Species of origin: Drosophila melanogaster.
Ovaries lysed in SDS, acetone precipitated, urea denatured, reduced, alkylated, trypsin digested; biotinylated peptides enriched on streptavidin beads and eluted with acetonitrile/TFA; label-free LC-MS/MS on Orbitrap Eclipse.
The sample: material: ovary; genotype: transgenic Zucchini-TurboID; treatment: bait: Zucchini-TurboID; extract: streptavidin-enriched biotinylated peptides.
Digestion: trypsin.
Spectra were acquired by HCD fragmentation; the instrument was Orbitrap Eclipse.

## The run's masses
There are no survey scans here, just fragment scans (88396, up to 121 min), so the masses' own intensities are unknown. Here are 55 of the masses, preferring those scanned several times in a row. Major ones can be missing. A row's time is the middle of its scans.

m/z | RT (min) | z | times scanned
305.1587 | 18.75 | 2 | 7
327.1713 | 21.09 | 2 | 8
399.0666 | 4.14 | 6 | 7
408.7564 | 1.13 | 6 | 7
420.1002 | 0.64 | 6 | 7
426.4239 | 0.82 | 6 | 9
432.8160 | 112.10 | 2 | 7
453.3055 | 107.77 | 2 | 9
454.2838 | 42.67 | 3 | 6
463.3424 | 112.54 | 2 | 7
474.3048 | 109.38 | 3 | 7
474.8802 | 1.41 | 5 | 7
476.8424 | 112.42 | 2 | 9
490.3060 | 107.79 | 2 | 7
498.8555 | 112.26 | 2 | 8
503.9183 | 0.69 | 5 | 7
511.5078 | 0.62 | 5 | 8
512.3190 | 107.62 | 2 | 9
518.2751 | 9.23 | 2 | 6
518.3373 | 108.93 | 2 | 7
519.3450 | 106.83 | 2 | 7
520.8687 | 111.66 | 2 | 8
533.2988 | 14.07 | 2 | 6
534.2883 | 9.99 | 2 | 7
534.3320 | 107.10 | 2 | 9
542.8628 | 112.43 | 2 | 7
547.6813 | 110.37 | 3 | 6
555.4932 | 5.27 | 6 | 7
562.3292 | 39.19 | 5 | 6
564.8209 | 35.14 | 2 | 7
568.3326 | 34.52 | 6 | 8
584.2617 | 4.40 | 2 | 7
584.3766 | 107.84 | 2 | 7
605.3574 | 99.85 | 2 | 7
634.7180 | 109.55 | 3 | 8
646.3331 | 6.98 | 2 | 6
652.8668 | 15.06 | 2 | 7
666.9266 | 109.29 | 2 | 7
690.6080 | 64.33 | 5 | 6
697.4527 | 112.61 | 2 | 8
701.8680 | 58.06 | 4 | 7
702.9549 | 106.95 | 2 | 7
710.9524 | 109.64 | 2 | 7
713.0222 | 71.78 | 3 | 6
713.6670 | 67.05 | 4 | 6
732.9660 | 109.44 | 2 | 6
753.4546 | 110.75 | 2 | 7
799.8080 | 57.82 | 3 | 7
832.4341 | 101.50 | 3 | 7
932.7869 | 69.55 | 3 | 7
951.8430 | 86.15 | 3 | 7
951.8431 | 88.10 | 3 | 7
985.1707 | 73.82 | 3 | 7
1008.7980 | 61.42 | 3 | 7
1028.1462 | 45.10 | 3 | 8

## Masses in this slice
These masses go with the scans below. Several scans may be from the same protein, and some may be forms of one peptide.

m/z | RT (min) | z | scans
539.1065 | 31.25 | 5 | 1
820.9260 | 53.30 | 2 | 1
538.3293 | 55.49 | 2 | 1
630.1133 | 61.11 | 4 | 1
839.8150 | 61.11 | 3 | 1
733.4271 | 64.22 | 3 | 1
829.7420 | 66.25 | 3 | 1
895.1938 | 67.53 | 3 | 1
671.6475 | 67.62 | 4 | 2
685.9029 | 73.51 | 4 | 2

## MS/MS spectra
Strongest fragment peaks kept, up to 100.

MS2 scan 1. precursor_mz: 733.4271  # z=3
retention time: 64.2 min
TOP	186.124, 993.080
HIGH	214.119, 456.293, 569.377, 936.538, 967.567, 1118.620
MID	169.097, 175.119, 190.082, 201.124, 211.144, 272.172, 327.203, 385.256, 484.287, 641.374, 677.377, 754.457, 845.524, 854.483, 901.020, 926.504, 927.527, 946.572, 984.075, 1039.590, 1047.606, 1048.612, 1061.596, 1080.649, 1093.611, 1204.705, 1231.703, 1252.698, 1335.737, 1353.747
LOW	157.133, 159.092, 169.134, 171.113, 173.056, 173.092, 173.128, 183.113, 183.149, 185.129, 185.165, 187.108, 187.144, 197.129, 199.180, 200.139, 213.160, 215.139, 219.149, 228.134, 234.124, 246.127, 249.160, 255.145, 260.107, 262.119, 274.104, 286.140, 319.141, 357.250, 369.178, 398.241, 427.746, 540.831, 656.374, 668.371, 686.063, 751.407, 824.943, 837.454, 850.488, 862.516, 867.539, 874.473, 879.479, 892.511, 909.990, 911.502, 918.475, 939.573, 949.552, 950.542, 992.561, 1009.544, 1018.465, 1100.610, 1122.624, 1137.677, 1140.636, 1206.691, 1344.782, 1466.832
Marked peaks: 157.133 = internal IA-CO; 171.113 = internal IG; 173.056 = internal GD; 173.092 = internal AT; 175.119 = y1; 183.149 = internal LP-CO; 185.129 = internal IA; 185.165 = internal VI-CO; 186.124 = a2; 187.144 = internal TI-CO; 197.129 = internal TI-H2O; 211.144 = internal LP; 213.160 = internal VI; 214.119 = b2; 215.139 = internal TI; 255.145 = y2-NH3; 272.172 = y2; 274.104 = internal GDT; 286.140 = internal IGD; 327.203 = b3; 385.256 = y3; 398.241 = b4; 427.746 = b8++; 456.293 = y4; 484.287 = b9++; 540.831 = b10++; 569.377 = y5; 668.371 = b13-H2O++; 677.377 = b13++; 837.454 = b8-NH3; 845.524 = y7; 854.483 = b8; 892.511 = y16-NH3++; 901.020 = y16++; 927.527 = y17-H2O++; 936.538 = y17++; 939.573 = a9; 946.572 = y8; 949.552 = b9-H2O; 950.542 = b9-NH3; 967.567 = b9; 984.075 = y18-H2O++; 993.080 = y18++; 1061.596 = y9; 1080.649 = b10; 1100.610 = y10-H2O; 1118.620 = y10; 1137.677 = b11; 1231.703 = y11; 1252.698 = b12; 1335.737 = b13-H2O; 1344.782 = y12; 1353.747 = b13; 1466.832 = b14
Likeliest peptide: NVIATRAQLIGDTIYLALPR
Estimated confidence: 0.99
Other contenders: none found
Protein: IP19614p (CG13804-RA, B3DNC1)

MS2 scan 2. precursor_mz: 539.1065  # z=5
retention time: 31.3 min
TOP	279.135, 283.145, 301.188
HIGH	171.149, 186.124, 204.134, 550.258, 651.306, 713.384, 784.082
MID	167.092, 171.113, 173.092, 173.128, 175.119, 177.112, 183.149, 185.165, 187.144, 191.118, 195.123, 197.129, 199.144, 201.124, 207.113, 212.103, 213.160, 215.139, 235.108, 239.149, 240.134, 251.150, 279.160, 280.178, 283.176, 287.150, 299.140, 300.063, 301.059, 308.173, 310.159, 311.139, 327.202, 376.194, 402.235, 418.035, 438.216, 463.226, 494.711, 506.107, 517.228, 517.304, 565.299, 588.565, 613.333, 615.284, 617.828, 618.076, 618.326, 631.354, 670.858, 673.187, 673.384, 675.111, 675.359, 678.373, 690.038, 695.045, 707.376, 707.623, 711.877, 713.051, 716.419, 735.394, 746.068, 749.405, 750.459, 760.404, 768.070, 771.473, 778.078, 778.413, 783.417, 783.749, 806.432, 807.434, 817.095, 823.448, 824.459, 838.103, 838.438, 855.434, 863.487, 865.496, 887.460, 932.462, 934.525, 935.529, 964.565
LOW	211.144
Marked peaks: 171.149 = a2; 175.119 = y1; 199.144 = b2; 376.194 = y3; 463.226 = y4; 550.258 = y5; 651.306 = y6; 771.473 = b15++; 964.565 = b19++
Likeliest peptide: VVAMSVKTGKVLKTVSLEGLTSSNSR
Estimated confidence: 0.90
Other contenders: none found
Protein: IP19614p (CG13804-RA, B3DNC1)

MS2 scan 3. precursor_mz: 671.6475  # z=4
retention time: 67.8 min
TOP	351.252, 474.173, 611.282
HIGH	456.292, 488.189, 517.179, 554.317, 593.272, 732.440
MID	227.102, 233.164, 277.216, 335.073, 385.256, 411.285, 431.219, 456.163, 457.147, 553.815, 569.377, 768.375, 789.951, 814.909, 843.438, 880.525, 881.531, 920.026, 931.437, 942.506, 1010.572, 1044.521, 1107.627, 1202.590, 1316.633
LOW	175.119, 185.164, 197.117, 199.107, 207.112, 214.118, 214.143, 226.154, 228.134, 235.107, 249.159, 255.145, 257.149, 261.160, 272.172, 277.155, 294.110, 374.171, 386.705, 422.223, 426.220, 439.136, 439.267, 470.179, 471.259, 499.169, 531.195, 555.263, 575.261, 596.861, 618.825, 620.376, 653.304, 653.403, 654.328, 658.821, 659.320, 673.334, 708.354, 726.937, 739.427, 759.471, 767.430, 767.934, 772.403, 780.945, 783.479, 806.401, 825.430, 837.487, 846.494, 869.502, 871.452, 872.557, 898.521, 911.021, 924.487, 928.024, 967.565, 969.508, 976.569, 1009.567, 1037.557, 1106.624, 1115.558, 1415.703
Compared with scan 1, the neutral mass is about 485.30 Da heavier. The peaks in common include that scan's y1, y2, y3, y4 and y5. Shifted by that mass, divided by the ion's charge: scan 1's b9++ to 726.937 (b13++ here), b10++ to 783.479 (b14++ here), b13++ to 920.026 (b17++ here).
Marked peaks: 175.119 = y1; 233.164 = a2; 255.145 = y2-NH3; 261.160 = b2; 272.172 = y2; 385.256 = y3; 439.267 = y4-NH3; 456.292 = y4; 569.377 = y5; 726.937 = b13++; 732.440 = y6; 783.479 = b14++; 869.502 = b16++; 911.021 = b17-H2O++; 920.026 = b17++; 928.024 = y17-NH3++; 967.565 = b9-NH3; 976.569 = b18++
Likeliest peptide: FIPKNVIATRAQLIGDTIYLALPR
Estimated confidence: 0.90
Other contenders: none found
Protein: IP19614p (CG13804-RA, B3DNC1)
Another precursor seems to contribute: FSPEFINFLVK, 2+, precursor 670.87. Ions: 235.107 = b2; 620.376 = y5; 880.525 = y7; 1009.567 = y8; 1106.624 = y9

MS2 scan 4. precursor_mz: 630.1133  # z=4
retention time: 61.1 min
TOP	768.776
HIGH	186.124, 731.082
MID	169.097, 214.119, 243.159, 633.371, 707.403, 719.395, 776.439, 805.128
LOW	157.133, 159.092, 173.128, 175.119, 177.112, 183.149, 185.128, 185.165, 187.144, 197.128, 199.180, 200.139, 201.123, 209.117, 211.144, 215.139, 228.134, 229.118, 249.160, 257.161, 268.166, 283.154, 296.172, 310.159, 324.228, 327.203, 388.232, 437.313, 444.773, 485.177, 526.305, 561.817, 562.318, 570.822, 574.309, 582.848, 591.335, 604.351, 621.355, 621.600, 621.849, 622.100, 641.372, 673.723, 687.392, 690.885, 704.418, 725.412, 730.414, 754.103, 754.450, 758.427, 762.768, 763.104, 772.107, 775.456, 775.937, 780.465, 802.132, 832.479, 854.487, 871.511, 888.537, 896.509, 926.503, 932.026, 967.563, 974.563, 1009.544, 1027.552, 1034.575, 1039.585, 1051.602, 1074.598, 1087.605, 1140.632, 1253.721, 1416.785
Compared with scan 1, this peptide measures about 319.16 Da heavier. The peaks in common include that scan's b2, b3, b8, b9 and y1. Shifted by that mass: scan 1's y2 to 591.335 (y4 here), y3 to 704.418 (y5 here), y4 to 775.456 (y6 here), y5 to 888.537 (y7 here).
Marked peaks: 157.133 = internal IA-CO; 175.119 = y1; 183.149 = internal LP-CO; 185.128 = internal IA; 186.124 = a2; 187.144 = internal TI-CO; 197.128 = internal TI-H2O; 211.144 = internal LP; 214.119 = b2; 215.139 = internal TI; 296.172 = y4++; 327.203 = b3; 388.232 = y6++; 444.773 = y7++; 526.305 = y8++; 574.309 = y4-NH3; 582.848 = y9++; 591.335 = y4; 633.371 = y10++; 673.723 = y17+++; 687.392 = y5-NH3; 690.885 = y11++; 704.418 = y5; 707.403 = y18+++; 719.395 = y12++; 725.412 = b14-NH3++; 731.082 = y19+++; 758.427 = y6-NH3; 768.776 = y20+++; 775.456 = y6; 775.937 = y13++; 776.439 = y13++ isotope; 832.479 = y14++; 854.487 = b8; 871.511 = y7-NH3; 888.537 = y7; 896.509 = y15++; 932.026 = y16++; 967.563 = b9; 1034.575 = y8-NH3; 1051.602 = y8; 1087.605 = y19-NH3++
Likeliest peptide: NVIATRAQLIGDTIYLALPRYR
Estimated confidence: 0.99
Other contenders: none found
Protein: IP19614p (CG13804-RA, B3DNC1)

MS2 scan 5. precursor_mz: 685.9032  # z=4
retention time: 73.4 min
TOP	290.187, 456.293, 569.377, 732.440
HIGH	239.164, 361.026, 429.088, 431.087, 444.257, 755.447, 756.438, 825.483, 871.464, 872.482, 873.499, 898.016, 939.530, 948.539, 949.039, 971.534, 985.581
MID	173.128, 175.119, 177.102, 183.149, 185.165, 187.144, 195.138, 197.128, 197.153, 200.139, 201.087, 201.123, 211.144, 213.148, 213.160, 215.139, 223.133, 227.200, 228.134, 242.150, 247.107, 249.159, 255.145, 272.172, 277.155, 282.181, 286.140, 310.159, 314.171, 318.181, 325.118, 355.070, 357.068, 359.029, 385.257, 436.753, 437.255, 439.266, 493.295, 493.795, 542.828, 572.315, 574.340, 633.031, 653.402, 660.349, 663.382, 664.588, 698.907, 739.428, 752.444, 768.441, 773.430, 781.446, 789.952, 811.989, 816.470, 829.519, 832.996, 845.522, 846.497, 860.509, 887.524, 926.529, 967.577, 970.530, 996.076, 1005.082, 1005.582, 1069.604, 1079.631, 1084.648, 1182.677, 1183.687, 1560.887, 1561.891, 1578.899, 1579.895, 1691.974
Relative to scan 3, this peptide measures about 57.02 Da heavier. The peaks in common include that scan's y1, y2, y3, y4, y5 and y6. Moved by the same mass, divided by the ion's charge: that scan's b2 to 318.181, b13++ to 755.447, b14++ to 811.989, b16++ to 898.016, b17++ to 948.539.
Marked peaks: 175.119 = y1; 177.102 = a1; 255.145 = y2-NH3; 272.172 = y2; 282.181 = internal ALP; 286.140 = internal IGD; 290.187 = a2; 318.181 = b2; 385.257 = y3; 439.266 = y4-NH3; 456.293 = y4; 569.377 = y5; 698.907 = b12++; 732.440 = y6; 755.447 = b13++; 756.438 = b6; 811.989 = b14++; 845.522 = y7; 898.016 = b16++; 939.530 = b17-H2O++; 948.539 = b17++; 949.039 = b17++ isotope; 996.076 = b18-H2O++; 1005.082 = b18++; 1005.582 = b18++ isotope
Likeliest peptide: [Carbamidomethyl]-FIPKNVIATRAQLIGDTIYLALPR
Estimated confidence: 0.70
Other contenders: none found
Protein: IP19614p (CG13804-RA, B3DNC1), if the peptide is right

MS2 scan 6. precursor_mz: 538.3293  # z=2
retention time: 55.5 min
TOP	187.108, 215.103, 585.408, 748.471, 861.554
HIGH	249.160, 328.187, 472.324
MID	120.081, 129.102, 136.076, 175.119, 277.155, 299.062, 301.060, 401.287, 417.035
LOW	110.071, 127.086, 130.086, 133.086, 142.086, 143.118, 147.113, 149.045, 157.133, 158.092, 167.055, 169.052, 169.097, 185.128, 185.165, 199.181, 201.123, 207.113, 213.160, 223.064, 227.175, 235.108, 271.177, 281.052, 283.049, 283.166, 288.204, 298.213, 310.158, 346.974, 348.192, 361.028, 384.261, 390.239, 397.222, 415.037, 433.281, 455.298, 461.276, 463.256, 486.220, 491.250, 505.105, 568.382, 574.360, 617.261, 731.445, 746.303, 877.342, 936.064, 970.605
Marked peaks: 136.076 = imm Y; 157.133 = internal IA-CO; 158.092 = y1-NH3; 175.119 = y1; 185.128 = internal IA; 185.165 = internal VL-CO; 187.108 = a2; 199.181 = internal LI-CO; 213.160 = internal VL; 215.103 = b2; 227.175 = internal LI; 249.160 = internal LY-CO; 271.177 = y2-NH3; 277.155 = internal LY; 288.204 = y2; 298.213 = internal IAL; 328.187 = b3; 348.192 = internal YIA; 384.261 = y3-NH3; 390.239 = internal LYI; 401.287 = y3; 455.298 = y4-NH3; 461.276 = internal LYIA; 463.256 = a4; 472.324 = y4; 491.250 = b4; 568.382 = y5-NH3; 585.408 = y5; 731.445 = y6-NH3; 748.471 = y6; 861.554 = y7
Likeliest peptide: DVLYIALIR
Estimated confidence: 0.99
Other contenders: none found
Protein: IP19614p (CG13804-RA, B3DNC1)

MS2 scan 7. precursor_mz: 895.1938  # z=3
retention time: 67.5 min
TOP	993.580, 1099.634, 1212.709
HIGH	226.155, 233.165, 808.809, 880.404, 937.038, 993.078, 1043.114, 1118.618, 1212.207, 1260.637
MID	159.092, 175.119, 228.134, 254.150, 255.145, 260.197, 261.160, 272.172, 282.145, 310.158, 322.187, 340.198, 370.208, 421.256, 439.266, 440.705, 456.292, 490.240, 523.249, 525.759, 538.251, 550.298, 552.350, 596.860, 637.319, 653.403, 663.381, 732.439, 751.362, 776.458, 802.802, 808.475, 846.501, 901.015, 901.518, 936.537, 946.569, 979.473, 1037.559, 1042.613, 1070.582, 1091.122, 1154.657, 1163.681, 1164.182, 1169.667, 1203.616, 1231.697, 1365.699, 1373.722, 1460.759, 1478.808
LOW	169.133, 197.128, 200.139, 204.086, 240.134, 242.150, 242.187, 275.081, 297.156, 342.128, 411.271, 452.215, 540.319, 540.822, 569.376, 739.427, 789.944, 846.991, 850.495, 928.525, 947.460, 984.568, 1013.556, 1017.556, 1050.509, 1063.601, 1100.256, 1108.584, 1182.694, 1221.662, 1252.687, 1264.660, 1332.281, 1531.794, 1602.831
The same neutral mass as scan 3, at another charge and at about the same time. Shared peaks include that scan's b2, y1, y2, y4, y5 and y6.
Marked peaks: 175.119 = y1; 233.165 = a2; 255.145 = y2-NH3; 261.160 = b2; 272.172 = y2; 340.198 = b3-H2O; 439.266 = y4-NH3; 456.292 = y4; 552.350 = y5-NH3; 569.376 = y5; 732.439 = y6; 808.475 = y22+++; 808.809 = y22+++ isotope; 850.495 = y15++; 901.015 = y16++; 901.518 = y16++ isotope; 936.537 = y17++; 937.038 = y17++ isotope; 946.569 = y8; 993.078 = y18++; 993.580 = y18++ isotope; 1042.613 = y19++; 1043.114 = y19++ isotope; 1091.122 = y20-NH3++; 1099.634 = y20++; 1118.618 = y10; 1163.681 = y21++; 1164.182 = y21++ isotope; 1212.207 = y22++; 1212.709 = y22++ isotope; 1231.697 = y11
Likeliest peptide: FIPKNVIATRAQLIGDTIYLALPR
Estimated confidence: 0.99
Other contenders: none found
Protein: IP19614p (CG13804-RA, B3DNC1)

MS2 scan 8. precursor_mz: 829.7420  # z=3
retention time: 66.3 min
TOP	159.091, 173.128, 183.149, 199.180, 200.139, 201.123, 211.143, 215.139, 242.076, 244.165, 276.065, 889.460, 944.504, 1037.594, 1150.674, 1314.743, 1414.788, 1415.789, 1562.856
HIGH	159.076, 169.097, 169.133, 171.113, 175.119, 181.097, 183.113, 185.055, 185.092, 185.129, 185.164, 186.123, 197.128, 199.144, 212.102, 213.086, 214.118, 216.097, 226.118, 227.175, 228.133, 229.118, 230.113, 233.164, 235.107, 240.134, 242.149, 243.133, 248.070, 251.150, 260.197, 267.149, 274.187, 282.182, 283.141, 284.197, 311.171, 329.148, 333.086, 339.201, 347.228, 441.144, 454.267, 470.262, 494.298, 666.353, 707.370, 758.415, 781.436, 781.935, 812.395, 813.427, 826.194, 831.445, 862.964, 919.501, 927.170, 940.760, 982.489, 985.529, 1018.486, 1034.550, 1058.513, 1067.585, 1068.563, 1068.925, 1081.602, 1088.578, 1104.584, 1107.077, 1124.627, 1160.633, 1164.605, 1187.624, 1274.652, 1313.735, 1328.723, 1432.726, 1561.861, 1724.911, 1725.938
Marked peaks: 248.070 = a2; 260.197 = y2; 276.065 = b2; 333.086 = b3; 347.228 = y3; 494.298 = y4; 781.436 = y13++; 781.935 = y13++ isotope; 862.964 = y14++; 919.501 = y15++; 1034.550 = y17++; 1037.594 = y9; 1150.674 = y10; 1313.735 = y11; 1414.788 = y12; 1415.789 = y12 isotope; 1561.861 = y13; 1724.911 = y14
Likeliest peptide: DC[Carbamidomethyl]GSTELYFTYLSTNKLFSLK
Estimated confidence: 0.99
Other contenders: none found
Protein: IP19614p (CG13804-RA, B3DNC1)

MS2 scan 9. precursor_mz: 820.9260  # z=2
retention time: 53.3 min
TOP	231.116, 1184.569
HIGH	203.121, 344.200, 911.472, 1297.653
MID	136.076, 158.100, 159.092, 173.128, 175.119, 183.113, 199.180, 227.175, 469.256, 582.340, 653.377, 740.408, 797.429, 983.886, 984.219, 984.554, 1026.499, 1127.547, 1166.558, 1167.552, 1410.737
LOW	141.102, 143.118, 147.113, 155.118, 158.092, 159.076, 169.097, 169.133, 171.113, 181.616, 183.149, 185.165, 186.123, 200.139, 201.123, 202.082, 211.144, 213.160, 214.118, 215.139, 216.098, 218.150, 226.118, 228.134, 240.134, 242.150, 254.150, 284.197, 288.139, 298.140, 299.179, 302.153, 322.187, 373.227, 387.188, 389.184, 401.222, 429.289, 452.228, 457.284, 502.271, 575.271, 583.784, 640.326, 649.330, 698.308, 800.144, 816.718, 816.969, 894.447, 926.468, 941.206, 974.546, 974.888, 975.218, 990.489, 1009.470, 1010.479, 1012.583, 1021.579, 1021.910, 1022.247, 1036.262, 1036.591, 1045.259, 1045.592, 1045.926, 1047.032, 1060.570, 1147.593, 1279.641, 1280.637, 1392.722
Marked peaks: 143.118 = internal IG-CO; 158.092 = y1-NH3; 159.076 = internal GT; 171.113 = internal IG; 175.119 = y1; 185.165 = internal VI-CO; 199.180 = internal II-CO; 203.121 = a2; 213.160 = internal VI; 216.098 = internal GSA; 227.175 = internal II; 231.116 = b2; 284.197 = internal IIG; 322.187 = y2; 344.200 = b3; 387.188 = internal IGTD; 429.289 = a4; 452.228 = y3-NH3; 457.284 = b4; 469.256 = y3; 582.340 = y4; 583.784 = y11-H2O++; 640.326 = y12-H2O++; 649.330 = y12++; 653.377 = y5; 740.408 = y6; 797.429 = y7; 894.447 = y8-NH3; 911.472 = y8; 1009.470 = y9-NH3; 1010.479 = y9-NH3 isotope; 1026.499 = y9; 1127.547 = y10; 1166.558 = y11-H2O; 1167.552 = y11-NH3; 1184.569 = y11; 1279.641 = y12-H2O; 1280.637 = y12-NH3; 1297.653 = y12; 1392.722 = y13-H2O; 1410.737 = y13
Likeliest peptide: MVIIGTDNGSAIFFR
Estimated confidence: 0.99
Other contenders: none found
Protein: IP19614p (CG13804-RA, B3DNC1)

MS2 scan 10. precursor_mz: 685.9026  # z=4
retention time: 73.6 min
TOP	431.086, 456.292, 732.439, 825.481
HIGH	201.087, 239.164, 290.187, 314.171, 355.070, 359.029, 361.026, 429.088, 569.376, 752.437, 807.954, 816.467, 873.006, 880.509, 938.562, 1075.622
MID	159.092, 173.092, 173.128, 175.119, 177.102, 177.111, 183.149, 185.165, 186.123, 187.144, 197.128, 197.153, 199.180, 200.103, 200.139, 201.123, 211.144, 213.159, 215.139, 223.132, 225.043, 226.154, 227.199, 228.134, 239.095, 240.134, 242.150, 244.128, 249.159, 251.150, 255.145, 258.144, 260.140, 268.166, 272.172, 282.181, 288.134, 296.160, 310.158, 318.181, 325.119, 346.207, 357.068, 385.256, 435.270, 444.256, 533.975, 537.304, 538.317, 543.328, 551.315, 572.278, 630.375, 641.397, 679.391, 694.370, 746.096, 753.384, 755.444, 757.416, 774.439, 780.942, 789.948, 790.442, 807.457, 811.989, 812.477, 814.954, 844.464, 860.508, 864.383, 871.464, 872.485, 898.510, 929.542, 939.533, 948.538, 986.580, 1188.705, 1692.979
Compared with scan 3, the neutral mass is about 57.02 Da heavier. Shared peaks include scan 3's y1, y2, y3, y4, y5 and y6. Shifted by that mass, divided by the ion's charge: that scan's b2 to 318.181, b13++ to 755.444, b14++ to 811.989, b17++ to 948.538.
Marked peaks: 175.119 = y1; 177.102 = a1; 255.145 = y2-NH3; 272.172 = y2; 282.181 = internal ALP; 290.187 = a2; 318.181 = b2; 385.256 = y3; 435.270 = b7++; 456.292 = y4; 543.328 = b4; 569.376 = y5; 732.439 = y6; 755.444 = b13++; 811.989 = b14++; 929.542 = y8-NH3; 939.533 = b17-H2O++; 948.538 = b17++
Likeliest peptide: [Carbamidomethyl]-FIPKNVIATRAQLIGDTIYLALPR
Estimated confidence: 0.70
Other contenders: none found
Protein: IP19614p (CG13804-RA, B3DNC1), if the peptide is right

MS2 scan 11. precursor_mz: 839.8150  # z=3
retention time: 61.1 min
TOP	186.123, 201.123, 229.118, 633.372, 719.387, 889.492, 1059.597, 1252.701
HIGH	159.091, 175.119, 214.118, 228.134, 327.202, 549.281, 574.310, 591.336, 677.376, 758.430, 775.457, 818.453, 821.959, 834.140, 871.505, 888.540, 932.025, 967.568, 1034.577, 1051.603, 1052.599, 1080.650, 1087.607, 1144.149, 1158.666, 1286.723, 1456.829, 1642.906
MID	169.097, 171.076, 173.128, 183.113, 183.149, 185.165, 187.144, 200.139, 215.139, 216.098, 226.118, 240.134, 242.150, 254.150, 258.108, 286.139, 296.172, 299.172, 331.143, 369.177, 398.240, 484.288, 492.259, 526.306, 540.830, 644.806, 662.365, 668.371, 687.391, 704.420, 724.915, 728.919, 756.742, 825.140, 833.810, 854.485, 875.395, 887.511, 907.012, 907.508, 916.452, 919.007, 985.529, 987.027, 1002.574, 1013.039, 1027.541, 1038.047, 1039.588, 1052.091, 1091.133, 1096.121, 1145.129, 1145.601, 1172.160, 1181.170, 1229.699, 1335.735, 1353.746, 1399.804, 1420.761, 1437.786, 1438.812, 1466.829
The same neutral mass as scan 4, in a different charge state and at about the same time. Recurring here: scan 4's y4++, y5, y6, y7, y8, y8++, y10++ and y16++.
Marked peaks: 175.119 = y1; 186.123 = a2; 187.144 = internal TI-CO; 214.118 = b2; 215.139 = internal TI; 242.150 = internal QL; 286.139 = internal IGD; 296.172 = y4++; 327.202 = b3; 398.240 = b4; 484.288 = b9++; 526.306 = y8++; 540.830 = b10++; 574.310 = y4-NH3; 591.336 = y4; 633.372 = y10++; 668.371 = b13-H2O++; 677.376 = b13++; 687.391 = y5-NH3; 704.420 = y5; 724.915 = b14-H2O++; 758.430 = y6-NH3; 775.457 = y6; 833.810 = p-H2O+++; 834.140 = p-NH3+++; 854.485 = b8; 887.511 = y15-H2O++; 888.540 = y7; 907.508 = b17++; 932.025 = y16++; 967.568 = b9; 1034.577 = y8-NH3; 1051.603 = y8; 1052.091 = y18-NH3++; 1052.599 = y8 isotope; 1080.650 = b10; 1087.607 = y19-NH3++; 1096.121 = y19++; 1144.149 = y20-NH3++; 1172.160 = b21++; 1252.701 = b12; 1335.735 = b13-H2O; 1353.746 = b13; 1420.761 = y12-NH3; 1437.786 = y12; 1466.829 = b14
Likeliest peptide: NVIATRAQLIGDTIYLALPRYR
Estimated confidence: 0.99
Other contenders: none found
Protein: IP19614p (CG13804-RA, B3DNC1)

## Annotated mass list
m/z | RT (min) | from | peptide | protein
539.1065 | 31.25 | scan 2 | VVAMSVKTGKVLKTVSLEGLTSSNSR | IP19614p (B3DNC1)
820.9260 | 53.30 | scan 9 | MVIIGTDNGSAIFFR | IP19614p (B3DNC1)
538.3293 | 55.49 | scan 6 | DVLYIALIR | IP19614p (B3DNC1)
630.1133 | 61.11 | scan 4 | NVIATRAQLIGDTIYLALPRYR | IP19614p (B3DNC1)
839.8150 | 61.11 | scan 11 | NVIATRAQLIGDTIYLALPRYR | IP19614p (B3DNC1)
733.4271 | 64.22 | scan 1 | NVIATRAQLIGDTIYLALPR | IP19614p (B3DNC1)
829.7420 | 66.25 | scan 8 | DC[Carbamidomethyl]GSTELYFTYLSTNKLFSLK | IP19614p (B3DNC1)
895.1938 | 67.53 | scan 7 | FIPKNVIATRAQLIGDTIYLALPR | IP19614p (B3DNC1)
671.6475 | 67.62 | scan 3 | FIPKNVIATRAQLIGDTIYLALPR | IP19614p (B3DNC1)
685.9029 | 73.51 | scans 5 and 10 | [Carbamidomethyl]-FIPKNVIATRAQLIGDTIYLALPR (uncertain) | IP19614p (B3DNC1), if the peptide is right

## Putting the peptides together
- Scans 1, 2, 3, 4, 6, 7, 8, 9 and 11: 7 peptides of IP19614p (CG13804-RA, B3DNC1). These scans cover residues 79-104, 178-203, 256-264, 266-286 and 309-323 of its 398 residues. Scans 5 and 10 may belong here too.